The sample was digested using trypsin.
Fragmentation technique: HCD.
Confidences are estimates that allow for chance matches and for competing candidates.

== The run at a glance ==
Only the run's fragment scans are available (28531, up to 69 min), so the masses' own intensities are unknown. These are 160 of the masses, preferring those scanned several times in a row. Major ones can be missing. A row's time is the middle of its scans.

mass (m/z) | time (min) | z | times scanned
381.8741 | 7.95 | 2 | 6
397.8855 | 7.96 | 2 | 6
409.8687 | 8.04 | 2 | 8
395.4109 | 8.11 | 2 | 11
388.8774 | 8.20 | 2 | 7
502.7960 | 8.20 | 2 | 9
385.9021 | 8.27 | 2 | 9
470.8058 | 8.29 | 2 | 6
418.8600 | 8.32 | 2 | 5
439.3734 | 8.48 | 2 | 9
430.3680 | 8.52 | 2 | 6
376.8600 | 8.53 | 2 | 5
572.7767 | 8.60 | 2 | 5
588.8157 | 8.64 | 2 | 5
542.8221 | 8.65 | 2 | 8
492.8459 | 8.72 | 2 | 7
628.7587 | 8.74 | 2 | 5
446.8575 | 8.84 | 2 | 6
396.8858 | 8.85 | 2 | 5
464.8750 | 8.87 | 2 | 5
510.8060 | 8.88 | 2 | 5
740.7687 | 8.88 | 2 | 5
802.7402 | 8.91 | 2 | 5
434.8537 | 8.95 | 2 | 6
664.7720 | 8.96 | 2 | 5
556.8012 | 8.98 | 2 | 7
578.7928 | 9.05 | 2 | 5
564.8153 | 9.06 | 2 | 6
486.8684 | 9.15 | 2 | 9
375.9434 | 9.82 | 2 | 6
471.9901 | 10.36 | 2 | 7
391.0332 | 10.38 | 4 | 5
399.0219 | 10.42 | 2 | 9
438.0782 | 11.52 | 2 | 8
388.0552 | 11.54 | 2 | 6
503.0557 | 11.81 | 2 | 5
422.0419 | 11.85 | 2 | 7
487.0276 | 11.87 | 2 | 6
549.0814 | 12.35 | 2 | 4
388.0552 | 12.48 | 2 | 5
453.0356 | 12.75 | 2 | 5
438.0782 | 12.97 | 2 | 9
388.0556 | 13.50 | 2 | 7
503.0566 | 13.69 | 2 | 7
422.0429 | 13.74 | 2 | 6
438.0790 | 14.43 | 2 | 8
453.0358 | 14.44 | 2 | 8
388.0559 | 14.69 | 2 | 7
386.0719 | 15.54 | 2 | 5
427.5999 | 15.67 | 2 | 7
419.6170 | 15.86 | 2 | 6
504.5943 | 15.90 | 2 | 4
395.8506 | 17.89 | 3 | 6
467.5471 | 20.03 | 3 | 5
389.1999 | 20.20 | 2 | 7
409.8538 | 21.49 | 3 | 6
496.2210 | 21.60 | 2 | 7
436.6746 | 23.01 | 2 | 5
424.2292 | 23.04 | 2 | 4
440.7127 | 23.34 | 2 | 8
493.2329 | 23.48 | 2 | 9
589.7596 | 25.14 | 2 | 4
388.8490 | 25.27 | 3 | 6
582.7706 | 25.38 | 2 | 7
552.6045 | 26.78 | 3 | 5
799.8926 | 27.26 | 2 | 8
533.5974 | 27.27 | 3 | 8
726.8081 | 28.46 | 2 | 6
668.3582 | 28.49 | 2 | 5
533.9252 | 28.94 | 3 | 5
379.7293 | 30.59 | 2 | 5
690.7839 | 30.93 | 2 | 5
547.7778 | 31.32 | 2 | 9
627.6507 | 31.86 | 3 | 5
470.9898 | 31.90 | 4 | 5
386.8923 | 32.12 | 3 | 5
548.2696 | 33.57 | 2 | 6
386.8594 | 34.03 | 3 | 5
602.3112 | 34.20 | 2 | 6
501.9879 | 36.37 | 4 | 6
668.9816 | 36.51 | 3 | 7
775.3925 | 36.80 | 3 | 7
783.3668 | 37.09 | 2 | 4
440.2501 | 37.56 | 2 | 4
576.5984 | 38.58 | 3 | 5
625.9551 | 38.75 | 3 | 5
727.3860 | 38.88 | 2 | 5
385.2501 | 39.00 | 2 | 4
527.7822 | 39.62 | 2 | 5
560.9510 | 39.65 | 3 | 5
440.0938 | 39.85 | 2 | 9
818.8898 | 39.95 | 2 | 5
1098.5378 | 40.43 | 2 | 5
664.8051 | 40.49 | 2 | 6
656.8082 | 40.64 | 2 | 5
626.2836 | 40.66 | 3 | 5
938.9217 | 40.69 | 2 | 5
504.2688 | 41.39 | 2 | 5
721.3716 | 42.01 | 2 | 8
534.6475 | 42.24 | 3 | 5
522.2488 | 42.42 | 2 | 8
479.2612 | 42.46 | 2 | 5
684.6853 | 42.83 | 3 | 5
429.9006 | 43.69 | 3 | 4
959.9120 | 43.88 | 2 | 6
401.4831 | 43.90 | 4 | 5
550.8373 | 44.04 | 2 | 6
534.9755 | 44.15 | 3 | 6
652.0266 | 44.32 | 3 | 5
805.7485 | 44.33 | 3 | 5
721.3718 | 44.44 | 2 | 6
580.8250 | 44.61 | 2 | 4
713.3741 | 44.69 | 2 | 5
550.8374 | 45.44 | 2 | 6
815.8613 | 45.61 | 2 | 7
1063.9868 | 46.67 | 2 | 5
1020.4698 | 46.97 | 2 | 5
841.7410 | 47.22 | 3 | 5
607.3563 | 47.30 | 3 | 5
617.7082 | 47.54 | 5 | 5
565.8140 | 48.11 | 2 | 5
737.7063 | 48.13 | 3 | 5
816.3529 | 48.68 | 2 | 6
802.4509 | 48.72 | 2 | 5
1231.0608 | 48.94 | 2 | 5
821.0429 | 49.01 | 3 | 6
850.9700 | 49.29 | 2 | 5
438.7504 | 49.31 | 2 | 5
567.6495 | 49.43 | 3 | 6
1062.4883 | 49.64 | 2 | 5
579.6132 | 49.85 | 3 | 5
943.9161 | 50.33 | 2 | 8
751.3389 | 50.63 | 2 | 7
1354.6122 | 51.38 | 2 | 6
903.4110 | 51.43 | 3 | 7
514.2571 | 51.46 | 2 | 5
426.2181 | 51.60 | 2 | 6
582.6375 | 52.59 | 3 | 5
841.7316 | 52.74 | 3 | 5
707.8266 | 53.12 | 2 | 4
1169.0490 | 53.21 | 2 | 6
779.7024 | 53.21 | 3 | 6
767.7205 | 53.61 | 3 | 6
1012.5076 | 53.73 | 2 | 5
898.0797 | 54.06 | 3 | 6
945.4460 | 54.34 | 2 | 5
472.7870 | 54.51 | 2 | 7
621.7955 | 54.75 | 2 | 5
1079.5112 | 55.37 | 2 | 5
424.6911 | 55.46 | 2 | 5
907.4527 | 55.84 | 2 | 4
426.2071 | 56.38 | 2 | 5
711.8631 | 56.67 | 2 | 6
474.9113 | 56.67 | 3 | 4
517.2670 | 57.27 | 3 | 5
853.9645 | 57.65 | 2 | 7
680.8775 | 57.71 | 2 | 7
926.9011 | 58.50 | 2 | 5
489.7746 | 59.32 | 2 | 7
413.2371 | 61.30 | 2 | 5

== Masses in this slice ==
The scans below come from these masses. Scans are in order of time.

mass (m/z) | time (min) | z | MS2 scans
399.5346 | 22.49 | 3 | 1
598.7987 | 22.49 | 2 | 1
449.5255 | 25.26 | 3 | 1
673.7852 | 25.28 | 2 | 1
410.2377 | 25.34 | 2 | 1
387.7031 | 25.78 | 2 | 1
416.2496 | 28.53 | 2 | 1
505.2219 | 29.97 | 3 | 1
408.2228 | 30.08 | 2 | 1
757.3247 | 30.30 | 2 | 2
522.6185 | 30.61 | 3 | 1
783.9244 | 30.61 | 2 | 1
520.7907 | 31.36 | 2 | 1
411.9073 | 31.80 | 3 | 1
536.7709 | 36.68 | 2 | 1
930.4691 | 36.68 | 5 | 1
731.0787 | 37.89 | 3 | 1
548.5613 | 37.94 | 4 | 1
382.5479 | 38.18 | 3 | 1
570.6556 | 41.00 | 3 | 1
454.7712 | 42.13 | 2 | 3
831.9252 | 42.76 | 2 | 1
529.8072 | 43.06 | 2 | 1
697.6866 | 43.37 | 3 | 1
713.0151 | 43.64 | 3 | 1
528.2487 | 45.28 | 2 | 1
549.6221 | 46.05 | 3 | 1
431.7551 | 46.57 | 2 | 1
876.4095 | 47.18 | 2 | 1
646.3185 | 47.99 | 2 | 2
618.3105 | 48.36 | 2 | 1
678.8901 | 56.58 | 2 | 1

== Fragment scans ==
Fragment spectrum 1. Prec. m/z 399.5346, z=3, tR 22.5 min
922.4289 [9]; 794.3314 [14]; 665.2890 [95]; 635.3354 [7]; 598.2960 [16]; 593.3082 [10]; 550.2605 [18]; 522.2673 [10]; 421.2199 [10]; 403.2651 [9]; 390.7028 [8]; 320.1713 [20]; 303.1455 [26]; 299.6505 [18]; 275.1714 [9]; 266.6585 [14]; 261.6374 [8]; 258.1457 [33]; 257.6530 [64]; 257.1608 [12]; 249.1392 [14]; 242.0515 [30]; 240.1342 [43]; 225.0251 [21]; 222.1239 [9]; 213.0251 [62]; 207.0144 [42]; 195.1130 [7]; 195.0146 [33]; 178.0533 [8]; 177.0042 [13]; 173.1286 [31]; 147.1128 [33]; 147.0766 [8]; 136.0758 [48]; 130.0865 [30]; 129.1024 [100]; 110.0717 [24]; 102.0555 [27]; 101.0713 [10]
Annotation: 147.11 [y1], 275.17 [y2], 403.27 [y3], 266.66 [y4++], 320.17 [b2], 421.22 [b3], 550.26 [b4], 665.29 [b5], 794.33 [b6], 922.43 [b7], 129.10 [y1-H2O], 130.09 [y1-NH3], 257.16 [y2-H2O], 258.15 [y2-NH3], 257.65 [y4-H2O++], 303.15 [b2-NH3], 522.27 [a4], 101.07 [Imm-Q], 102.06 [Imm-E], 136.08 [Imm-Y]
Suggested sequence: YRTEDEKQK
Confidence: 0.99

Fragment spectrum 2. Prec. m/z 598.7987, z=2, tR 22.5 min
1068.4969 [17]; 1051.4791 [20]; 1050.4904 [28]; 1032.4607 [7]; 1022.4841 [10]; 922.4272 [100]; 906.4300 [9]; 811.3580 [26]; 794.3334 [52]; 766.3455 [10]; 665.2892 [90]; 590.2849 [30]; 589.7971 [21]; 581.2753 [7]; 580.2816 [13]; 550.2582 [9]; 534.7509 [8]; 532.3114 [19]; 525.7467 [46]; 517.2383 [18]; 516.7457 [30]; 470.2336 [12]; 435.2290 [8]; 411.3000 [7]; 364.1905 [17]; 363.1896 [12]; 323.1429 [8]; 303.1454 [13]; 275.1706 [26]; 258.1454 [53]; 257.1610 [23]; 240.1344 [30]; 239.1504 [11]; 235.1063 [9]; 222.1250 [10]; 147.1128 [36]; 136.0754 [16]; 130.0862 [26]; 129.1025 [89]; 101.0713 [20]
Same neutral mass as scan 1, in a different charge state and at about the same time. The peaks in common include that scan's b4, b5, b6, b7, y1 and y2.
Annotation: 147.11 [y1], 275.17 [y2], 532.31 [y4], 550.26 [b4], 665.29 [b5], 794.33 [b6], 922.43 [b7], 1050.49 [b8], 525.75 [b8++], 129.10 [y1-H2O], 130.09 [y1-NH3], 257.16 [y2-H2O], 258.15 [y2-NH3], 303.15 [b2-NH3], 516.75 [b8-H2O++], 517.24 [b8-NH3++], 1022.48 [a8], 589.80 [parent-H2O++], 590.28 [parent-NH3++], 101.07 [Imm-Q], 136.08 [Imm-Y]
Suggested sequence: YRTEDEKQK
Confidence: 0.99

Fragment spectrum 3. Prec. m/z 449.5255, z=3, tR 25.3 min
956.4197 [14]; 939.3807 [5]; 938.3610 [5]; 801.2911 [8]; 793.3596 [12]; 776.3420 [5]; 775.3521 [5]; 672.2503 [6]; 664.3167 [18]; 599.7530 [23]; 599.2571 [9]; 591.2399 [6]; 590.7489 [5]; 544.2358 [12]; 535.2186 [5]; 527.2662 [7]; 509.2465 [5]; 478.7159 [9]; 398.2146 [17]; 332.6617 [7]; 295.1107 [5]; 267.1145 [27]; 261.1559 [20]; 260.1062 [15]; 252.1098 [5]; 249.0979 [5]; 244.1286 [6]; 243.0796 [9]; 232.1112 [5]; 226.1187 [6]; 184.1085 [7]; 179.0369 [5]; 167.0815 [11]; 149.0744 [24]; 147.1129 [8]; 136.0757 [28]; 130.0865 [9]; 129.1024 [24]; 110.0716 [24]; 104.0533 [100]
Annotation: 147.11 [y1], 261.16 [y2], 398.21 [y3], 664.32 [y5], 332.66 [y5++], 793.36 [y6], 956.42 [y7], 478.72 [y7++], 544.24 [y8++], 260.11 [b2], 129.10 [y1-H2O], 130.09 [y1-NH3], 244.13 [y2-NH3], 509.25 [y4-H2O], 775.35 [y6-H2O], 599.26 [y9-H2O++], 599.75 [y9-NH3++], 243.08 [b2-NH3], 232.11 [a2], 252.11 [int(HN)], 267.11 [int(MY-CO)], 295.11 [int(MY)], 104.05 [Imm-M], 110.07 [Imm-H], 136.08 [Imm-Y]
Suggested sequence: MQMYEHEHNK
Confidence: 0.99

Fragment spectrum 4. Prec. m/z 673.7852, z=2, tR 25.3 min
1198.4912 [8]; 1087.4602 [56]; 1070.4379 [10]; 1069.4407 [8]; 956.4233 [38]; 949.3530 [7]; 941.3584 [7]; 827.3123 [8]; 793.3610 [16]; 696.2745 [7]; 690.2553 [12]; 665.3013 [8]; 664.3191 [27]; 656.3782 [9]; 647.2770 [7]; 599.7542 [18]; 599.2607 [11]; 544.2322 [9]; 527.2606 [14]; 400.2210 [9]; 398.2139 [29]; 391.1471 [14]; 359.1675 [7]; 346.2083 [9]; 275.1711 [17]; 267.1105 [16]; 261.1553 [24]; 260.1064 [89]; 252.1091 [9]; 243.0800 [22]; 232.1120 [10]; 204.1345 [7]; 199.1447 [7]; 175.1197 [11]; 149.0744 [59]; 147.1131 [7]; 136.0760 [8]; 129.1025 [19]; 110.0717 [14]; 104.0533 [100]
Same neutral mass as scan 3, in a different charge state and at about the same time. The peaks in common include scan 3's b2, y1, y2, y3, y5, y6, y7 and y8++.
Annotation: 147.11 [y1], 261.16 [y2], 398.21 [y3], 527.26 [y4], 664.32 [y5], 793.36 [y6], 956.42 [y7], 1087.46 [y8], 544.23 [y8++], 260.11 [b2], 391.15 [b3], 949.35 [b7], 129.10 [y1-H2O], 1069.44 [y8-H2O], 1070.44 [y8-NH3], 1198.49 [y9-NH3], 599.26 [y9-H2O++], 599.75 [y9-NH3++], 243.08 [b2-NH3], 232.11 [a2], 252.11 [int(HN)], 267.11 [int(EH)], 104.05 [Imm-M], 110.07 [Imm-H], 136.08 [Imm-Y]
Suggested sequence: MQMYEHEHNK
Confidence: 0.99

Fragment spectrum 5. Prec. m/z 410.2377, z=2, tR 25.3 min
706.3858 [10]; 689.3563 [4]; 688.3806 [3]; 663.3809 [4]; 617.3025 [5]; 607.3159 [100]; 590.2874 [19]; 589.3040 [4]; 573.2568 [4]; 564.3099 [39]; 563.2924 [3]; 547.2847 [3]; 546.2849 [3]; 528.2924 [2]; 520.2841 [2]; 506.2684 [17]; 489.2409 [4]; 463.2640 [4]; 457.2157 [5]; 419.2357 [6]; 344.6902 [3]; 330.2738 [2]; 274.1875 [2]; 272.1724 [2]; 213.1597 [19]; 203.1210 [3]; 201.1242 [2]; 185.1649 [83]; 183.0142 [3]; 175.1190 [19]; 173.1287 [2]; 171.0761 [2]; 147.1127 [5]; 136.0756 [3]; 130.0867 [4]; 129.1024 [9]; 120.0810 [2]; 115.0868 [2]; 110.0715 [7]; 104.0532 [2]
Annotation: 175.12 [y1], 419.24 [y3], 506.27 [y4], 607.32 [y5], 706.39 [y6], 213.16 [b2], 489.24 [y4-NH3], 589.30 [y5-H2O], 590.29 [y5-NH3], 688.38 [y6-H2O], 689.36 [y6-NH3], 344.69 [y6-H2O++], 185.16 [a2], 173.13 [int(VT-CO)], 201.12 [int(VT)]
Suggested sequence: LVTSSR[+0.9840]R
Confidence: 0.90

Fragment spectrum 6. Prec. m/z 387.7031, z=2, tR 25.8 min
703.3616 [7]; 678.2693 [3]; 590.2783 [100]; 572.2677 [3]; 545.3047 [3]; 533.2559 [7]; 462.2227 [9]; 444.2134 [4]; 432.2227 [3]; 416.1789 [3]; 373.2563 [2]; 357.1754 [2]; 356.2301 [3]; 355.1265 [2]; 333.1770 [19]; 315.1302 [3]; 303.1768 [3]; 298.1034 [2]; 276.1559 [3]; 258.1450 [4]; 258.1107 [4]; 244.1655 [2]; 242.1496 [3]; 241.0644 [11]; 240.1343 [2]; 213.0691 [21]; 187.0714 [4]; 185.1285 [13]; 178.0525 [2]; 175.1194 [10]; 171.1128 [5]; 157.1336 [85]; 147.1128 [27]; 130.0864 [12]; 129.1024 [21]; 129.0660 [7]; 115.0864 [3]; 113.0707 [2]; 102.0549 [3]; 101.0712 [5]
Annotation: 147.11 [y1], 276.16 [y2], 333.18 [y3], 462.22 [y4], 533.26 [y5], 590.28 [y6], 703.36 [y7], 185.13 [b2], 242.15 [b3], 129.10 [y1-H2O], 130.09 [y1-NH3], 258.15 [y2-H2O], 444.21 [y4-H2O], 572.27 [y6-H2O], 157.13 [a2], 101.07 [int(GA-CO)], 129.07 [int(GA)], 171.11 [int(LG)], 187.07 [int(EG)], 258.11 [int(GAE)], 315.13 [int(GAEG)], 102.05 [Imm-E]
Suggested sequence: ALGAEGEK
Confidence: 0.99

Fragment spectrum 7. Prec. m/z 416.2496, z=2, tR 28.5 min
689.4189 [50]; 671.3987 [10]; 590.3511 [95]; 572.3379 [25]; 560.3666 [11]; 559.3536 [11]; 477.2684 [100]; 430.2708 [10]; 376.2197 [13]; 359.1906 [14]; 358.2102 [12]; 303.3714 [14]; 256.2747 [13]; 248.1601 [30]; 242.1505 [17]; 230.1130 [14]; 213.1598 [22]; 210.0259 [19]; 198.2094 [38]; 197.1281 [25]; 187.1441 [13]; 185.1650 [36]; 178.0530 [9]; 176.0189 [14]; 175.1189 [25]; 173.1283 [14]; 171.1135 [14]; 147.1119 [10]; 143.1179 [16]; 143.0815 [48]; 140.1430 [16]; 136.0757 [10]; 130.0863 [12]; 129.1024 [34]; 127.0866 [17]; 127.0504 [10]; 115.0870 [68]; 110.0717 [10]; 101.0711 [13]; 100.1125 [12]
Annotation: 147.11 [y1], 248.16 [y2], 376.22 [y3], 477.27 [y4], 590.35 [y5], 689.42 [y6], 143.08 [b2], 242.15 [b3], 129.10 [y1-H2O], 130.09 [y1-NH3], 358.21 [y3-H2O], 359.19 [y3-NH3], 572.34 [y5-H2O], 115.09 [a2], 143.12 [int(AV-CO)], 171.11 [int(AV)], 185.17 [int(VL-CO)], 213.16 [int(VL)], 230.11 [int(TQ)], 101.07 [Imm-Q]
Suggested sequence: AAVLTQTK
Confidence: 0.99

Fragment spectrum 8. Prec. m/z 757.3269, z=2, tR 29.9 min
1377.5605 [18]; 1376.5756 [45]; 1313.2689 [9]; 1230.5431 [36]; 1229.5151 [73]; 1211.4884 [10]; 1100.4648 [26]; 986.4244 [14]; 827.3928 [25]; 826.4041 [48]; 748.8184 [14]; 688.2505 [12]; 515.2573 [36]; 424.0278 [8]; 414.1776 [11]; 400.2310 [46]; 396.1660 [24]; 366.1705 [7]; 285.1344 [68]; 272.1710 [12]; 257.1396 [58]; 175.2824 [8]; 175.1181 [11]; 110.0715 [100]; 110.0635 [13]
Annotation: 175.12 [y1], 272.17 [y2], 400.23 [y3], 515.26 [y4], 826.40 [y7], 986.42 [y8], 1100.46 [y9], 1229.52 [y10], 1376.58 [y11], 285.13 [b2], 414.18 [b3], 688.25 [b5], 1211.49 [y10-H2O], 396.17 [b3-H2O], 257.14 [a2], 748.82 [parent-NH3++], 110.07 [Imm-H]
Suggested sequence: HFENC[+57.0215]PVDDQPR
Confidence: 0.99

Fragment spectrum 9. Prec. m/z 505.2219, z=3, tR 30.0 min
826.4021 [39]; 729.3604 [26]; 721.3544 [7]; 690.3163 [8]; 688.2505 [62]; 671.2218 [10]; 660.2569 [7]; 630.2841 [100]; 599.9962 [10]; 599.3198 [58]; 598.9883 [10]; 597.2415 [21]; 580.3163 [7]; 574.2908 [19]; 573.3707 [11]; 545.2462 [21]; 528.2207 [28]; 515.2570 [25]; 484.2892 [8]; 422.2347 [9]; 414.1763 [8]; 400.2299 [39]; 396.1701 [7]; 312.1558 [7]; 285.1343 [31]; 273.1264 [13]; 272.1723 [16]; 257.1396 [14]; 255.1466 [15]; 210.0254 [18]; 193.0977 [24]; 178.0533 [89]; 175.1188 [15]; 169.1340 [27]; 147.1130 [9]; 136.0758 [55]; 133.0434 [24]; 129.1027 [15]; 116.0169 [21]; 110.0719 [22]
The same neutral mass as scan 8, at another charge and at about the same time. Shared peaks include that scan's b2, b3, b5, y1, y2, y3, y4 and y7.
Annotation: 175.12 [y1], 272.17 [y2], 400.23 [y3], 515.26 [y4], 630.28 [y5], 826.40 [y7], 285.13 [b2], 414.18 [b3], 528.22 [b4], 688.25 [b5], 255.15 [y2-NH3], 396.17 [b3-H2O], 671.22 [b5-NH3], 257.14 [a2], 660.26 [a5], 312.16 [int(PVD)], 110.07 [Imm-H], 133.04 [Imm-C(cam)]
Suggested sequence: HFENC[+57.0215]PVDDQPR
Confidence: 0.99

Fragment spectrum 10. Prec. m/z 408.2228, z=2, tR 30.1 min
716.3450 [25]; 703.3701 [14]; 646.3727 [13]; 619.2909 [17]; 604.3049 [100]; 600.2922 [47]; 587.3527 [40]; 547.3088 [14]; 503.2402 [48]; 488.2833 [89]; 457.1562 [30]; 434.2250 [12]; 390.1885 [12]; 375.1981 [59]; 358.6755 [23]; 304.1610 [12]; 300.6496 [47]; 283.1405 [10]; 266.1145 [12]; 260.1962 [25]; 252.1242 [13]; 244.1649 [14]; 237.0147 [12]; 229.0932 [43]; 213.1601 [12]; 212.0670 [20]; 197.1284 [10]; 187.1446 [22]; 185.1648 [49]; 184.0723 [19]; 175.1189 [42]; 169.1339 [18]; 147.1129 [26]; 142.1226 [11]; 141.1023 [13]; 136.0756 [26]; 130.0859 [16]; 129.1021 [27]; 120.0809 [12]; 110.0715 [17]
Annotation: 175.12 [y1], 304.16 [y2], 375.20 [y3], 488.28 [y4], 587.35 [y5], 229.09 [b2], 212.07 [b2-NH3]
Suggested sequence: NNVLAER
Confidence: 0.99

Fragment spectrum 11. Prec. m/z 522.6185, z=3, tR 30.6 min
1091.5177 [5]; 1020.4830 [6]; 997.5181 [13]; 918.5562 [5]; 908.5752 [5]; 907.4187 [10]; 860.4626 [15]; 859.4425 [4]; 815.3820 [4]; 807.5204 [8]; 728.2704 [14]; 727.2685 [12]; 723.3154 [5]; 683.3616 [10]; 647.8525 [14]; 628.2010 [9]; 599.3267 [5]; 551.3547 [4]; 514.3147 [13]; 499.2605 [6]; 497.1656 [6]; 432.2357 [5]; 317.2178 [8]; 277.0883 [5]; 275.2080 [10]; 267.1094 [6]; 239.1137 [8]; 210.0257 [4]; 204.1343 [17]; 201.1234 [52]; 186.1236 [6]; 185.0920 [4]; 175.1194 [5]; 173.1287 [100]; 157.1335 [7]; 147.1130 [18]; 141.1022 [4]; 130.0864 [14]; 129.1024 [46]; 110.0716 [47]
Annotation: 147.11 [y1], 275.21 [y2], 551.35 [y4], 860.46 [y7], 997.52 [y8], 499.26 [y8++], 599.33 [y10++], 647.85 [y11++], 432.24 [y11+++], 683.36 [y12++], 201.12 [b2], 129.10 [y1-H2O], 130.09 [y1-NH3], 173.13 [a2], 185.09 [int(PS)], 110.07 [Imm-H]
Suggested sequence: SLAPSIHGHDYIKK
Confidence: 0.99

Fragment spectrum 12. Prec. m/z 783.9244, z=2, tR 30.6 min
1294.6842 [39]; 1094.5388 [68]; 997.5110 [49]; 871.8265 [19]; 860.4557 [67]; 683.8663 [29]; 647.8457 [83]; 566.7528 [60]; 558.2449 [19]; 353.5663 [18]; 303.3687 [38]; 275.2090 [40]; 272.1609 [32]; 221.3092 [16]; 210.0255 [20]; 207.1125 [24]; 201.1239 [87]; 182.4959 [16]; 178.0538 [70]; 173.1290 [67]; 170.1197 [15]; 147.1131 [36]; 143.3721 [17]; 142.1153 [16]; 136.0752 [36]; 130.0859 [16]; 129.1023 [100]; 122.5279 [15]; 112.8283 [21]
Annotation: 147.11 [y1], 275.21 [y2], 860.46 [y7], 997.51 [y8], 1294.68 [y11], 647.85 [y11++], 201.12 [b2], 272.16 [b3], 129.10 [y1-H2O], 130.09 [y1-NH3], 173.13 [a2], 136.08 [Imm-Y]
Suggested sequence: SLAPSIHGHDYIKK with an M+1 precursor
Confidence: 0.90

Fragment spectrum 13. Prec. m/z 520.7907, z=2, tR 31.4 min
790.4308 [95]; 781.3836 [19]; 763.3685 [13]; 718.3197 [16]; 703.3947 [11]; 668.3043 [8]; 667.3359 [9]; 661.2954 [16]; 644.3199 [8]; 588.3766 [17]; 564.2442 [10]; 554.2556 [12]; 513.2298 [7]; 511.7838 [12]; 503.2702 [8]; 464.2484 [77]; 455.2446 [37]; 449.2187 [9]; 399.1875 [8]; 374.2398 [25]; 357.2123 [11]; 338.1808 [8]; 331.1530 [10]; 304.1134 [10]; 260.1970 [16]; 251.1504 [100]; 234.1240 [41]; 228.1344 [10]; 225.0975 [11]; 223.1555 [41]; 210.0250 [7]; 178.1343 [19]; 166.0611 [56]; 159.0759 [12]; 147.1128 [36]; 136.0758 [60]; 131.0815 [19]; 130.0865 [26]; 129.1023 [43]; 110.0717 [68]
Annotation: 147.11 [y1], 260.20 [y2], 374.24 [y3], 588.38 [y5], 703.39 [y6], 790.43 [y7], 464.25 [y8++], 251.15 [b2], 338.18 [b3], 554.26 [b5], 667.34 [b6], 781.38 [b7], 129.10 [y1-H2O], 130.09 [y1-NH3], 357.21 [y3-NH3], 455.24 [y8-H2O++], 763.37 [b7-H2O], 223.16 [a2], 511.78 [parent-H2O++], 225.10 [int(HS)], 228.13 [int(IN)], 304.11 [int(SDT)], 110.07 [Imm-H]
Suggested sequence: LHSDTINLK
Confidence: 0.99

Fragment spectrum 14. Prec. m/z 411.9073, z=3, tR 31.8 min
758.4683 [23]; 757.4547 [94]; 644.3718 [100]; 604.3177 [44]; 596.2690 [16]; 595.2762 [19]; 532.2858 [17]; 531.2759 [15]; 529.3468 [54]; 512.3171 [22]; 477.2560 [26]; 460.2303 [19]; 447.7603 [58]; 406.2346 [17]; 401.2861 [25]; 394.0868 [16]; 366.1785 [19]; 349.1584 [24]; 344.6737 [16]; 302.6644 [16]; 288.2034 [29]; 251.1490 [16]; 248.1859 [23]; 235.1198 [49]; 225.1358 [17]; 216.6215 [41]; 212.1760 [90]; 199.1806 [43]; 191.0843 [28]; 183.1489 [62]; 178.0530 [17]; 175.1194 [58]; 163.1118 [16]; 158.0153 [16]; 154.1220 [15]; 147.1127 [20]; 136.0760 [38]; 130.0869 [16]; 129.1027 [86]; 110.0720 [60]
Annotation: 175.12 [y1], 288.20 [y2], 401.29 [y3], 529.35 [y4], 644.37 [y5], 757.45 [y6], 447.76 [y7++], 477.26 [b4], 512.32 [y4-NH3], 225.14 [b2-H2O], 460.23 [b4-NH3], 344.67 [b6-NH3++], 406.23 [parent-NH3+++], 235.12 [int(PH)], 251.15 [int(HL)], 349.16 [int(NPH)], 366.18 [int(HLD)], 110.07 [Imm-H]
Suggested sequence: KNPHLDQIIR
Confidence: 0.99

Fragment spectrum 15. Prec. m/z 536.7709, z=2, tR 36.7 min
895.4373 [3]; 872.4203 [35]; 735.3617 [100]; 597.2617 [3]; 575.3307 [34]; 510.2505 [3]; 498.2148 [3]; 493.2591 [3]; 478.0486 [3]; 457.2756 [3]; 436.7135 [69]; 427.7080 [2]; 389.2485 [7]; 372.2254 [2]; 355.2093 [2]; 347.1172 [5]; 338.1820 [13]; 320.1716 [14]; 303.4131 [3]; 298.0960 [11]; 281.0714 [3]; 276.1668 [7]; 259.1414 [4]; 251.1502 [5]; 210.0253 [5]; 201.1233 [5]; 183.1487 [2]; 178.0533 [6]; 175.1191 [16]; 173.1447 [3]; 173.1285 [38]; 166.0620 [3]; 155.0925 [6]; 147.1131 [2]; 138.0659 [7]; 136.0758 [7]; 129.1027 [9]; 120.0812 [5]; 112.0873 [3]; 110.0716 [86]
Annotation: 175.12 [y1], 276.17 [y2], 389.25 [y3], 575.33 [y4], 735.36 [y5], 872.42 [y6], 436.71 [y6++], 493.26 [y7++], 201.12 [b2], 338.18 [b3], 498.21 [b4], 259.14 [y2-NH3], 372.23 [y3-NH3], 427.71 [y6-H2O++], 320.17 [b3-H2O], 173.13 [a2], 251.15 [int(LH)], 298.10 [int(HC[+57.0215])], 347.12 [int(C[+57.0215]W)], 597.26 [int(LHC[+57.0215]W)], 110.07 [Imm-H], 112.09 [Imm-R-NH3]
Suggested sequence: SLHC[+57.0215]WLTR
Confidence: 0.99

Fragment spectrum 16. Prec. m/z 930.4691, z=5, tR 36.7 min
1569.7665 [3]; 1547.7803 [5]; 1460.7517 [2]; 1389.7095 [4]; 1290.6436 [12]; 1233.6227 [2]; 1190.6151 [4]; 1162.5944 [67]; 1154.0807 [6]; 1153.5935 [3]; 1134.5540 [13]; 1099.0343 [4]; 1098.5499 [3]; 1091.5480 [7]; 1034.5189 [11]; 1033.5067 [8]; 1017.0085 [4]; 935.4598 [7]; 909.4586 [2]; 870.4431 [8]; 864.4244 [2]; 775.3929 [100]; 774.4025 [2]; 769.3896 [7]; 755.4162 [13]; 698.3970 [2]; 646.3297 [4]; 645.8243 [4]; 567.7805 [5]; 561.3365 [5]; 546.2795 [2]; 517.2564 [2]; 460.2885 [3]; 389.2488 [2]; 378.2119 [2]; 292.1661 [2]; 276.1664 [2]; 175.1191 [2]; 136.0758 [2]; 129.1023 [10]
Annotation: 175.12 [y1], 276.17 [y2], 935.46 [y16++], 1190.62 [b10], 1389.71 [b24++], 1569.77 [b28++], 698.40 [y6-NH3], 136.08 [Imm-Y]
Suggested sequence: LFEEKADMIIYVVDNGQSVHFQTIFAAAQM[+15.9949]IGWYDPKVTR with an M+1 precursor
Confidence: 0.50

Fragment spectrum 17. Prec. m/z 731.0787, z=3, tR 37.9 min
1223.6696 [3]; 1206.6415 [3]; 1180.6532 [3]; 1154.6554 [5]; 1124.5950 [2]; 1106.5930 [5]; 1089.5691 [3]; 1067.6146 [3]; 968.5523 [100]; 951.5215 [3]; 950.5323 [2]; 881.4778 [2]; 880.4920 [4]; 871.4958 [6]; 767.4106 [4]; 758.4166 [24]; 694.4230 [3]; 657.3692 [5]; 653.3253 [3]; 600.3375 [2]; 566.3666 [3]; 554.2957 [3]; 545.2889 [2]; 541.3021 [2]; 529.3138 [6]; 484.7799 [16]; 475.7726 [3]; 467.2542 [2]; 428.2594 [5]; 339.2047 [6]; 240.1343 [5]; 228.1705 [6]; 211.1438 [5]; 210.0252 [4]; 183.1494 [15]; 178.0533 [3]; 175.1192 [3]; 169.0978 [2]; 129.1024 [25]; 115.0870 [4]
Annotation: 175.12 [y1], 428.26 [y4], 529.31 [y5], 657.37 [y6], 758.42 [y7], 871.50 [y8], 968.55 [y9], 484.78 [y9++], 1067.61 [y10], 1154.66 [y11], 228.17 [b2], 566.37 [b6], 694.42 [b7], 880.49 [b9], 1124.60 [b11], 1223.67 [b12], 950.53 [y9-H2O], 951.52 [y9-NH3], 475.77 [y9-H2O++], 211.14 [b2-NH3], 339.20 [b7-NH3++], 1106.59 [b11-H2O], 554.30 [b11-NH3++], 1206.64 [b12-NH3], 169.10 [int(PA)], 240.13 [int(PAA)], 541.30 [int(PITQT)]
Suggested sequence: KVPAAVQGER[+0.9840]SVPITQTGPVR
Confidence: 0.99

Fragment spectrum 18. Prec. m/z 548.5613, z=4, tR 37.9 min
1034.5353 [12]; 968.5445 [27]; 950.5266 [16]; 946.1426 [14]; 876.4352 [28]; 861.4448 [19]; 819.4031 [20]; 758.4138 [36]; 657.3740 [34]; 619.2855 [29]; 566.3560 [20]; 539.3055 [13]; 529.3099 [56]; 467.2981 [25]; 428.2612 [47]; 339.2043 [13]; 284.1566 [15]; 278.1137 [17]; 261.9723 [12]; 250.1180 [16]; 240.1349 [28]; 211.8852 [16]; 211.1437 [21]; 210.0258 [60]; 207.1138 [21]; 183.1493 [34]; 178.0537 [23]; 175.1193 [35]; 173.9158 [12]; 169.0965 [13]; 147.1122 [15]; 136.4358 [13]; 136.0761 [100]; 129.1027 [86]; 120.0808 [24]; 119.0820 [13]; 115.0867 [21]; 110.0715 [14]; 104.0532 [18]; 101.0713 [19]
The same neutral mass as scan 17, at another charge and at about the same time. A modification may sit on another residue here, which would move the fragments between the two sites. The peaks in common include scan 17's y1, y4, y5, y6, y7 and y9.
Annotation: 175.12 [y1], 428.26 [y4], 529.31 [y5], 657.37 [y6], 758.41 [y7], 968.54 [y9], 467.30 [b5], 211.14 [b2-NH3], 339.20 [b7-H2O++], 240.13 [int(PAA)], 101.07 [Imm-Q]
Suggested sequence: KVPAAVQ[+0.9840]GERSVPITQTGPVR
Confidence: 0.65
Alternatives: KVPAAVQGERSVPITQTGPVR with an M+1 precursor, 0.25
Deamidation and a 13C precursor both add about 1 Da.

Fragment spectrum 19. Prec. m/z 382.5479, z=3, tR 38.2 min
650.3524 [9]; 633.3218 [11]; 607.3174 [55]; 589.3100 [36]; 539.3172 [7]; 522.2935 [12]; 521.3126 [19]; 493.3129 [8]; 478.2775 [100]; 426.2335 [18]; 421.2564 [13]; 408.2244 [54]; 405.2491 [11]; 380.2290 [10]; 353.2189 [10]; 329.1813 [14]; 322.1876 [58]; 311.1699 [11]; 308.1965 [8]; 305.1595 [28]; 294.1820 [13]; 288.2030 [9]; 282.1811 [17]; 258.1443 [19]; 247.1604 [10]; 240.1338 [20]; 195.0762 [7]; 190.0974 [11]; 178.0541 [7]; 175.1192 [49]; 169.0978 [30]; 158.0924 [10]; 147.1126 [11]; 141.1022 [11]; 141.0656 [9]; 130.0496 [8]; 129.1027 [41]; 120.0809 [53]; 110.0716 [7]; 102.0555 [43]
Annotation: 175.12 [y1], 322.19 [y2], 421.26 [y3], 478.28 [y4], 607.32 [y5], 258.14 [b2], 426.23 [b4], 539.32 [b5], 158.09 [y1-NH3], 305.16 [y2-NH3], 589.31 [y5-H2O], 240.13 [b2-H2O], 169.10 [b3-H2O++], 408.22 [b4-H2O], 521.31 [b5-H2O], 522.29 [b5-NH3], 650.35 [b6-H2O], 102.06 [a1], 282.18 [int(PAI)], 120.08 [Imm-F]
Suggested sequence: EKPAIEGVFR
Confidence: 0.99

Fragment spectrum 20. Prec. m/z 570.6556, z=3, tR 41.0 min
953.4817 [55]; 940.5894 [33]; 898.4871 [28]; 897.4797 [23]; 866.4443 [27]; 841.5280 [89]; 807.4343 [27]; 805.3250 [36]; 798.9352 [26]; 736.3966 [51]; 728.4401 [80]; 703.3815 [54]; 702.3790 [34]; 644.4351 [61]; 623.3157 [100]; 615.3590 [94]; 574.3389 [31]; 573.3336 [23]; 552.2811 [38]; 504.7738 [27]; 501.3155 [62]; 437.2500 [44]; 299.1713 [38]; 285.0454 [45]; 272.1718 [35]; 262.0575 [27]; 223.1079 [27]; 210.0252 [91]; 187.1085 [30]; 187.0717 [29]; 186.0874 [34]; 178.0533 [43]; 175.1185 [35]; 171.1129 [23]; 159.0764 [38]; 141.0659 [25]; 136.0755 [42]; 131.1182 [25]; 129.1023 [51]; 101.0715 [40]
Annotation: 501.32 [y4], 615.36 [y5], 728.44 [y6], 841.53 [y7], 940.59 [y8], 798.94 [y14++], 171.11 [b2], 299.17 [b3], 129.10 [y1-H2O], 623.32 [b6-H2O], 101.07 [Imm-Q]
Suggested sequence: IGQIDNEVIINPTRK
Confidence: 0.99

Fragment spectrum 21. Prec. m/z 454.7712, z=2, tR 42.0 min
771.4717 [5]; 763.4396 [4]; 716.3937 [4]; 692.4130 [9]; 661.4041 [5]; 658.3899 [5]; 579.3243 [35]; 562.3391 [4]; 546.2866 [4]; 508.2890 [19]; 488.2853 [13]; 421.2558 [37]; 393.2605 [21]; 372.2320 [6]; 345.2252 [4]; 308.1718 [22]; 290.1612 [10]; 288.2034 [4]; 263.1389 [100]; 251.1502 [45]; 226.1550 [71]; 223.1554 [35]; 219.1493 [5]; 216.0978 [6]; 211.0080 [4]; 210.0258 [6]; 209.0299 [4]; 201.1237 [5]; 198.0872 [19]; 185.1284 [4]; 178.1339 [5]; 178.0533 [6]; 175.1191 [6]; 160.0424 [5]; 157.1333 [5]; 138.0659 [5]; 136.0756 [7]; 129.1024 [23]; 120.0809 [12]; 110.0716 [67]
Annotation: 263.14 [y2], 488.29 [y4], 658.39 [y6], 771.47 [y7], 251.15 [b2], 308.17 [b3], 421.26 [b4], 372.23 [b7++], 290.16 [b3-H2O], 223.16 [a2], 393.26 [a4], 226.16 [int(PK)], 110.07 [Imm-H], 120.08 [Imm-F]
Suggested sequence: HLGIPKPF
Confidence: 0.99

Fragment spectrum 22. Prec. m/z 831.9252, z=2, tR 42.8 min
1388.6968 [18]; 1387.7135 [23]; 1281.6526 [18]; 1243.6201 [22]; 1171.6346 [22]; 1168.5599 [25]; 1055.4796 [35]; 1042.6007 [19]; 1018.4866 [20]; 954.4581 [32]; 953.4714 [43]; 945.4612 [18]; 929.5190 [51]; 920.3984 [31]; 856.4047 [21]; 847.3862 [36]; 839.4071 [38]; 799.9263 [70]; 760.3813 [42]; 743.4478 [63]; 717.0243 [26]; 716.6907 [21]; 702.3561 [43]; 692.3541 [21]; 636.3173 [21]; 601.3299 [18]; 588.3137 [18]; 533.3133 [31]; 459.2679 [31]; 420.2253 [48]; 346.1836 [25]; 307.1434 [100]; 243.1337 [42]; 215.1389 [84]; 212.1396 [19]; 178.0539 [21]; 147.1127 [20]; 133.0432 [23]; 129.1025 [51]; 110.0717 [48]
Annotation: 147.11 [y1], 307.14 [y2], 420.23 [y3], 533.31 [y4], 743.45 [y6], 929.52 [y8], 1042.60 [y9], 1171.63 [y10], 1387.71 [y12], 920.40 [b8], 1243.62 [b11], 129.10 [y1-H2O], 212.14 [b2-CH4SO], 856.40 [b8-CH4SO], 799.93 [parent-CH4SO++], 133.04 [Imm-C(cam)]
Suggested sequence: KM[+15.9949]TDEIGEPILLC[+57.0215]K
Confidence: 0.99

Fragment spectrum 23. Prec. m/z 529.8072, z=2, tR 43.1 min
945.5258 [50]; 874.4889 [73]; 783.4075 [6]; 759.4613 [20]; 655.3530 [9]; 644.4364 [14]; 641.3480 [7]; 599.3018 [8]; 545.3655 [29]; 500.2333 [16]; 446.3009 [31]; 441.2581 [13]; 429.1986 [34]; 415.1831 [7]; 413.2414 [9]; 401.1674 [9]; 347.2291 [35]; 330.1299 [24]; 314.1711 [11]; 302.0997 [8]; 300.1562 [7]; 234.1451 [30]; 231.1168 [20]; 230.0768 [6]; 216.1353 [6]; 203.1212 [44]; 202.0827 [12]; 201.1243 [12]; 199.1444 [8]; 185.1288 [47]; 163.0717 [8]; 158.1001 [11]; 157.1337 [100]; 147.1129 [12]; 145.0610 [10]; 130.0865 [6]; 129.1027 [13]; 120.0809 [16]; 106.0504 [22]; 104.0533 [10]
Annotation: 147.11 [y1], 234.15 [y2], 347.23 [y3], 446.30 [y4], 545.37 [y5], 644.44 [y6], 759.46 [y7], 874.49 [y8], 945.53 [y9], 185.13 [b2], 300.16 [b3], 415.18 [b4], 129.10 [y1-H2O], 130.09 [y1-NH3], 216.14 [y2-H2O], 157.13 [a2], 199.14 [int(VV)], 201.12 [int(LS)], 302.10 [int(ADD)], 314.17 [int(DVV)], 330.13 [int(DDV)], 401.17 [int(ADDV)], 413.24 [int(DVVV)], 429.20 [int(DDVV)]
Suggested sequence: LADDVVVLSK
Confidence: 0.99

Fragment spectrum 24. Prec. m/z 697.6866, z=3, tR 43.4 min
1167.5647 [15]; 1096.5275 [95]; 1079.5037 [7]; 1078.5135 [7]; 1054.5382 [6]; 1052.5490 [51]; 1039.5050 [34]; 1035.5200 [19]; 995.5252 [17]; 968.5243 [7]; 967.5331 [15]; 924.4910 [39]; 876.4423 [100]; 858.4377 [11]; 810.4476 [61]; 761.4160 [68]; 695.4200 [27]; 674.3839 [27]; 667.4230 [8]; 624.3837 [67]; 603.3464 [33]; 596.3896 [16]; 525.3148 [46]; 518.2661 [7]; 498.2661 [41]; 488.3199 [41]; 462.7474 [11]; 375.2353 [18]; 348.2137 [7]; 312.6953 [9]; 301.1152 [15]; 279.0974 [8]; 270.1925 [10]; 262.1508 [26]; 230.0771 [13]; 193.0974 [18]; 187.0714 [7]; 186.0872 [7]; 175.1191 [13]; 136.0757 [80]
Annotation: 175.12 [y1], 262.15 [y2], 375.24 [y3], 488.32 [y4], 603.35 [y5], 674.38 [y6], 761.42 [y7], 876.44 [y8], 1039.51 [y9], 1096.53 [y10], 1167.56 [y11], 270.19 [b2], 525.31 [b5], 624.38 [b6], 312.70 [b6++], 695.42 [b7], 348.21 [b7++], 810.45 [b8], 924.49 [b9], 462.75 [b9++], 995.53 [b10], 498.27 [b10++], 1052.55 [b11], 858.44 [y8-H2O], 1078.51 [y10-H2O], 1079.50 [y10-NH3], 1035.52 [b11-NH3], 518.27 [b11-NH3++], 596.39 [a6], 667.42 [a7], 967.53 [a10], 186.09 [int(NA)], 187.07 [int(AD)], 230.08 [int(DN)], 279.10 [int(YD)], 301.12 [int(ADN)], 136.08 [Imm-Y]
Suggested sequence: RLPSAVADNAGYDSADLISR
Confidence: 0.99

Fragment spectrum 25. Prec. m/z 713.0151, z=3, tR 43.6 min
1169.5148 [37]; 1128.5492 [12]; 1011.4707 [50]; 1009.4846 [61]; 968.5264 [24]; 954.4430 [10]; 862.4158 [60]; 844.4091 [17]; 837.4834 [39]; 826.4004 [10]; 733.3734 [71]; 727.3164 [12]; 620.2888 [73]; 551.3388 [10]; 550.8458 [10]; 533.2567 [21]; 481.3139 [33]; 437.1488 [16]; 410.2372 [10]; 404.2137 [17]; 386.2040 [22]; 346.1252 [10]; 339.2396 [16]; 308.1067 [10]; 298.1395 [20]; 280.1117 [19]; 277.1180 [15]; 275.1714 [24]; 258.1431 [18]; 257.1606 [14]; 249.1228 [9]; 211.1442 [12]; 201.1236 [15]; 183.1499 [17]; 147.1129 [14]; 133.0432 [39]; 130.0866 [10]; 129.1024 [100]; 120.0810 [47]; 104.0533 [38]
Annotation: 147.11 [y1], 275.17 [y2], 404.21 [y3], 533.26 [y4], 620.29 [y5], 733.37 [y6], 862.42 [y7], 1009.48 [y8], 1169.51 [y9], 481.31 [b5], 837.48 [b9], 968.53 [b10], 1128.55 [b11], 129.10 [y1-H2O], 130.09 [y1-NH3], 257.16 [y2-H2O], 258.14 [y2-NH3], 386.20 [y3-H2O], 844.41 [y7-H2O], 410.24 [b9-H2O++], 183.15 [int(PL-CO)], 201.12 [int(LS)], 211.14 [int(PL)], 249.12 [int(FE-CO)], 277.12 [int(FE)], 280.11 [int(C[+57.0215]F-CO)], 308.11 [int(C[+57.0215]F)], 339.24 [int(KPL)], 346.13 [int(SEE)], 437.15 [int(C[+57.0215]FE)], 104.05 [Imm-M], 120.08 [Imm-F], 133.04 [Imm-C(cam)]
Suggested sequence: AAKPLPTTGMC[+57.0215]FELSEEQK
Confidence: 0.99

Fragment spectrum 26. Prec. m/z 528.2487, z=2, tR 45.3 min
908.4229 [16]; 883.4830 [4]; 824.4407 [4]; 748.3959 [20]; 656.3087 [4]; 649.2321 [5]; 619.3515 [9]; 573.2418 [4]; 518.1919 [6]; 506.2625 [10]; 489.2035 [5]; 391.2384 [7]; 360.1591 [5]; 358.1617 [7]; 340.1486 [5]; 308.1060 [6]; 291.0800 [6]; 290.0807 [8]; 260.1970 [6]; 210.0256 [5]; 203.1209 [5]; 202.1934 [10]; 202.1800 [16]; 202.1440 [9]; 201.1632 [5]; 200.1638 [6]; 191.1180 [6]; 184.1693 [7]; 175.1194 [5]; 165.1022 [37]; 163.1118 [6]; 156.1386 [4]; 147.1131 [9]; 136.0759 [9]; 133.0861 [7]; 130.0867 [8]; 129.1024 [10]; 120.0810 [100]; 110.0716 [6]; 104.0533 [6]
Annotation: 147.11 [y1], 260.20 [y2], 391.24 [y3], 506.26 [y4], 619.35 [y5], 748.40 [y6], 908.42 [y7], 308.11 [b2], 129.10 [y1-H2O], 130.09 [y1-NH3], 290.08 [int(C[+57.0215]E)], 340.15 [int(EID-H2O)], 358.16 [int(EID)], 360.16 [int(IDM)], 489.20 [int(EIDM)], 518.19 [int(C[+57.0215]EID)], 104.05 [Imm-M], 120.08 [Imm-F]
Suggested sequence: FC[+57.0215]EIDMIK
Confidence: 0.99

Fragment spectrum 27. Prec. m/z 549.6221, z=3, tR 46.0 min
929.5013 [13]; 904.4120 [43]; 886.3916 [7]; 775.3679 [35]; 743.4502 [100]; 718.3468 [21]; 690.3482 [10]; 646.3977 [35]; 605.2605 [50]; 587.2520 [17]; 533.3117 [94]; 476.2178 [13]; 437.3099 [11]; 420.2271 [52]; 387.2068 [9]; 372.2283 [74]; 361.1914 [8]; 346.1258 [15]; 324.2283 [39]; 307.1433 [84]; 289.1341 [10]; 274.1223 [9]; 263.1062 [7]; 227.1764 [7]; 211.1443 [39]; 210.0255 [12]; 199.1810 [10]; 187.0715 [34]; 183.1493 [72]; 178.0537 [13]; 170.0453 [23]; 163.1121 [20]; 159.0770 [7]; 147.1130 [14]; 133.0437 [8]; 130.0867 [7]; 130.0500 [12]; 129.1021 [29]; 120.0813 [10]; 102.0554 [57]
Against scan 22, the neutral mass is about 15.99 Da lighter. Recurring here: that scan's y1, y2, y3, y4 and y6. Shifted by that mass: that scan's b8 to 904.41.
Annotation: 147.11 [y1], 307.14 [y2], 420.23 [y3], 533.31 [y4], 646.40 [y5], 743.45 [y6], 372.23 [y6++], 361.19 [b3], 476.22 [b4], 605.26 [b5], 718.35 [b6], 775.37 [b7], 904.41 [b8], 129.10 [y1-H2O], 130.09 [y1-NH3], 289.13 [y2-H2O], 587.25 [b5-H2O], 886.39 [b8-H2O], 690.35 [a6], 159.08 [int(GE-CO)], 183.15 [int(PI-CO)], 187.07 [int(GE)], 199.18 [int(IL-CO)], 211.14 [int(PI)], 227.18 [int(IL)], 274.12 [int(LC[+57.0215])], 324.23 [int(PIL)], 346.13 [int(TDE)], 387.21 [int(LLC[+57.0215])], 437.31 [int(PILL)], 102.06 [Imm-E], 133.04 [Imm-C(cam)]
Suggested sequence: KMTDEIGEPILLC[+57.0215]K
Confidence: 0.99

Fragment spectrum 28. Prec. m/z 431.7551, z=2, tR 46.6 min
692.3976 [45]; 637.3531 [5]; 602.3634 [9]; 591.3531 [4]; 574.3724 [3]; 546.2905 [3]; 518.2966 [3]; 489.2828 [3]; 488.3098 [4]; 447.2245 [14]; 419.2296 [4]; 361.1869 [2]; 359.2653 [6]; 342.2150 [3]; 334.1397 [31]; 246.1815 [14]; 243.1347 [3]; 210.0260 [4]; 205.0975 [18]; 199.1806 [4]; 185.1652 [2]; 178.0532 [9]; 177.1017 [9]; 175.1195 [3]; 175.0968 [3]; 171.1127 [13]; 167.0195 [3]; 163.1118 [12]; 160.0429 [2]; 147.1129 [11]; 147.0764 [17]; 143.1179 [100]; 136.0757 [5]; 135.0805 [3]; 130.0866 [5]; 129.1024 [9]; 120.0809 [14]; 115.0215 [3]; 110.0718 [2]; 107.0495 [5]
Annotation: 147.11 [y1], 246.18 [y2], 359.27 [y3], 488.31 [y4], 692.40 [y6], 171.11 [b2], 129.10 [y1-H2O], 130.09 [y1-NH3], 143.12 [a2], 177.10 [int(GF-CO)], 205.10 [int(GF)], 243.13 [int(EI)], 334.14 [int(GFE)], 447.22 [int(IGFE)], 120.08 [Imm-F]
Suggested sequence: GIGFEIVK
Confidence: 0.98

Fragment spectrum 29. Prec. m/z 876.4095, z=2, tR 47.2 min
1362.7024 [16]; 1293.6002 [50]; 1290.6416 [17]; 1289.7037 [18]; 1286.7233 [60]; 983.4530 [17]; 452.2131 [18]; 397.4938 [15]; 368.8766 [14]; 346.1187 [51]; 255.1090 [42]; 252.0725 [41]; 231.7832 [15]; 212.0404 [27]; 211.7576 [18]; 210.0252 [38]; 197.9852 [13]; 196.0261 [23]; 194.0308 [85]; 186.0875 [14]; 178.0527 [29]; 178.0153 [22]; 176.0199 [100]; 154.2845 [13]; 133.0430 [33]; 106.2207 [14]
Annotation: 983.45 [y8], 1293.60 [y11], 186.09 [b2], 346.12 [b3], 133.04 [Imm-C(cam)]
Suggested sequence: NAC[+57.0215]LPNVDYEMVAQK
Confidence: 0.80

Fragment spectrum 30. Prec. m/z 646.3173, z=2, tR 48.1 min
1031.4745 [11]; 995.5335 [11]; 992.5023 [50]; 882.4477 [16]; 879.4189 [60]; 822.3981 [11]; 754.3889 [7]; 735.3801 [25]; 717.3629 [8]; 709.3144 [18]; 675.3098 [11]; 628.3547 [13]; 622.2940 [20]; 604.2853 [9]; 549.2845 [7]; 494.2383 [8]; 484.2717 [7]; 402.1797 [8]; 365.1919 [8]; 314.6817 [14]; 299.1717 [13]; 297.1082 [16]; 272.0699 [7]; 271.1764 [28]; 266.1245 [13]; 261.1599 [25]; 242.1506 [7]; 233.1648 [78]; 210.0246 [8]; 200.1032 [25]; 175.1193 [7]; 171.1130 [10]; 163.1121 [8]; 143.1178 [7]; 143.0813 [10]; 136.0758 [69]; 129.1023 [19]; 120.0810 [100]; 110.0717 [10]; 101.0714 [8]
Annotation: 297.11 [y2], 675.31 [y5], 1031.47 [y8], 261.16 [b2], 754.39 [b6], 882.45 [b7], 995.53 [b8], 233.16 [a2], 242.15 [int(QL)], 266.12 [int(HQ)], 365.19 [int(QVH)], 494.24 [int(EQVH)], 101.07 [Imm-Q], 110.07 [Imm-H], 120.08 [Imm-F], 136.08 [Imm-Y]
Suggested sequence: FLEQVHQLYD
Confidence: 0.98

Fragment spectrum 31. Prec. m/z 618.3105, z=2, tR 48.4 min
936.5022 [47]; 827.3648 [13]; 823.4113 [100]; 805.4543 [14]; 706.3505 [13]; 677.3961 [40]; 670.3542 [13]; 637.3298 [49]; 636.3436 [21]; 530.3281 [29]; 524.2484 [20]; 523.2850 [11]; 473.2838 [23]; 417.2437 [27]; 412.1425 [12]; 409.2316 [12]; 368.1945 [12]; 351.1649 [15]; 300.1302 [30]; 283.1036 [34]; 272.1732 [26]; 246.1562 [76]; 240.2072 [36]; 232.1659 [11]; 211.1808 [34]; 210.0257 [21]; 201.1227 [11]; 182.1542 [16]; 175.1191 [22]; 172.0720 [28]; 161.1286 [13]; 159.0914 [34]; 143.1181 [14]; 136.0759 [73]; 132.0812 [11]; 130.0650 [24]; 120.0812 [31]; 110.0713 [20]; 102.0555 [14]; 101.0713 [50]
Annotation: 175.12 [y1], 246.16 [y2], 524.25 [y4], 637.33 [y5], 823.41 [y6], 936.50 [y7], 172.07 [b2], 300.13 [b3], 283.10 [b3-NH3], 101.07 [Imm-Q], 136.08 [Imm-Y], 159.09 [Imm-W]
Suggested sequence: GNQLWIYDAR
Confidence: 0.99

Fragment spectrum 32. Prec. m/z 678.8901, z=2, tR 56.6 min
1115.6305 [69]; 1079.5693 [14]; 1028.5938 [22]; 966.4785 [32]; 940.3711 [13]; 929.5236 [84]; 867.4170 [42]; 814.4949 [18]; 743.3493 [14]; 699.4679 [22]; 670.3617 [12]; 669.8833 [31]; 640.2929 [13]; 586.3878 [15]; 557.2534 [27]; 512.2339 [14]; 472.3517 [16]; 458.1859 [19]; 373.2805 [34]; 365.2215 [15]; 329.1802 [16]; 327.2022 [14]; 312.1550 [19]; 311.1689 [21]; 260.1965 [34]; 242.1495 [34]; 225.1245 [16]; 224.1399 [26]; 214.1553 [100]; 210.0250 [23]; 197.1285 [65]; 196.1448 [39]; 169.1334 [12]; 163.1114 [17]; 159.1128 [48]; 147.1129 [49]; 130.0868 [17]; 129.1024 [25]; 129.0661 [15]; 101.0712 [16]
Annotation: 147.11 [y1], 260.20 [y2], 373.28 [y3], 472.35 [y4], 586.39 [y5], 699.47 [y6], 814.49 [y7], 929.52 [y8], 1028.59 [y9], 1115.63 [y10], 242.15 [b2], 329.18 [b3], 129.10 [y1-H2O], 130.09 [y1-NH3], 224.14 [b2-H2O], 225.12 [b2-NH3], 311.17 [b3-H2O], 312.16 [b3-NH3], 640.29 [b6-H2O], 867.42 [b8-H2O], 966.48 [b9-H2O], 1079.57 [b10-H2O], 101.07 [a1], 214.16 [a2], 669.88 [parent-H2O++], 327.20 [int(LNV)], 458.19 [int(DDLN)]
Suggested sequence: QLSVDDLNVLIK
Confidence: 0.99

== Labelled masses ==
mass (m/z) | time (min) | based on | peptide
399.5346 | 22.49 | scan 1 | YRTEDEKQK
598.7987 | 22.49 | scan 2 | YRTEDEKQK
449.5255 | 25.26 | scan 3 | MQMYEHEHNK
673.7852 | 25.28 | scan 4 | MQMYEHEHNK
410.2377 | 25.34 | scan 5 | LVTSSR[+0.9840]R
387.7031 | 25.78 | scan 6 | ALGAEGEK
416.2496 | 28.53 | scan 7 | AAVLTQTK
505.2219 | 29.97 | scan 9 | HFENC[+57.0215]PVDDQPR
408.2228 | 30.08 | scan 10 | NNVLAER
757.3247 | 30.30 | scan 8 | HFENC[+57.0215]PVDDQPR
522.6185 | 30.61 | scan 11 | SLAPSIHGHDYIKK
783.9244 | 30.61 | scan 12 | SLAPSIHGHDYIKK with an M+1 precursor
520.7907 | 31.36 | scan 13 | LHSDTINLK
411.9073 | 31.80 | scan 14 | KNPHLDQIIR
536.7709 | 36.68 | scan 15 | SLHC[+57.0215]WLTR
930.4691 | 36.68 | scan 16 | LFEEKADMIIYVVDNGQSVHFQTIFAAAQM[+15.9949]IGWYDPKVTR with an M+1 precursor (uncertain)
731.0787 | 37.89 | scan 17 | KVPAAVQGER[+0.9840]SVPITQTGPVR
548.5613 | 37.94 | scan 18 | KVPAAVQ[+0.9840]GERSVPITQTGPVR (uncertain)
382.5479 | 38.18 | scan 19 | EKPAIEGVFR
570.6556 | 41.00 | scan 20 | IGQIDNEVIINPTRK
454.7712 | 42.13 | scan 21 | HLGIPKPF
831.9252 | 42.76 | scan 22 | KM[+15.9949]TDEIGEPILLC[+57.0215]K
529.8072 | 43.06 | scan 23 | LADDVVVLSK
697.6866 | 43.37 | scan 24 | RLPSAVADNAGYDSADLISR
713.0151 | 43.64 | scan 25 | AAKPLPTTGMC[+57.0215]FELSEEQK
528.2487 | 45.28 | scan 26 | FC[+57.0215]EIDMIK
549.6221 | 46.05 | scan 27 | KMTDEIGEPILLC[+57.0215]K
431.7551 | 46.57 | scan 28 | GIGFEIVK
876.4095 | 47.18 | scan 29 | NAC[+57.0215]LPNVDYEMVAQK (uncertain)
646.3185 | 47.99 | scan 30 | FLEQVHQLYD
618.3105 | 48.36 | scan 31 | GNQLWIYDAR
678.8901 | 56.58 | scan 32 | QLSVDDLNVLIK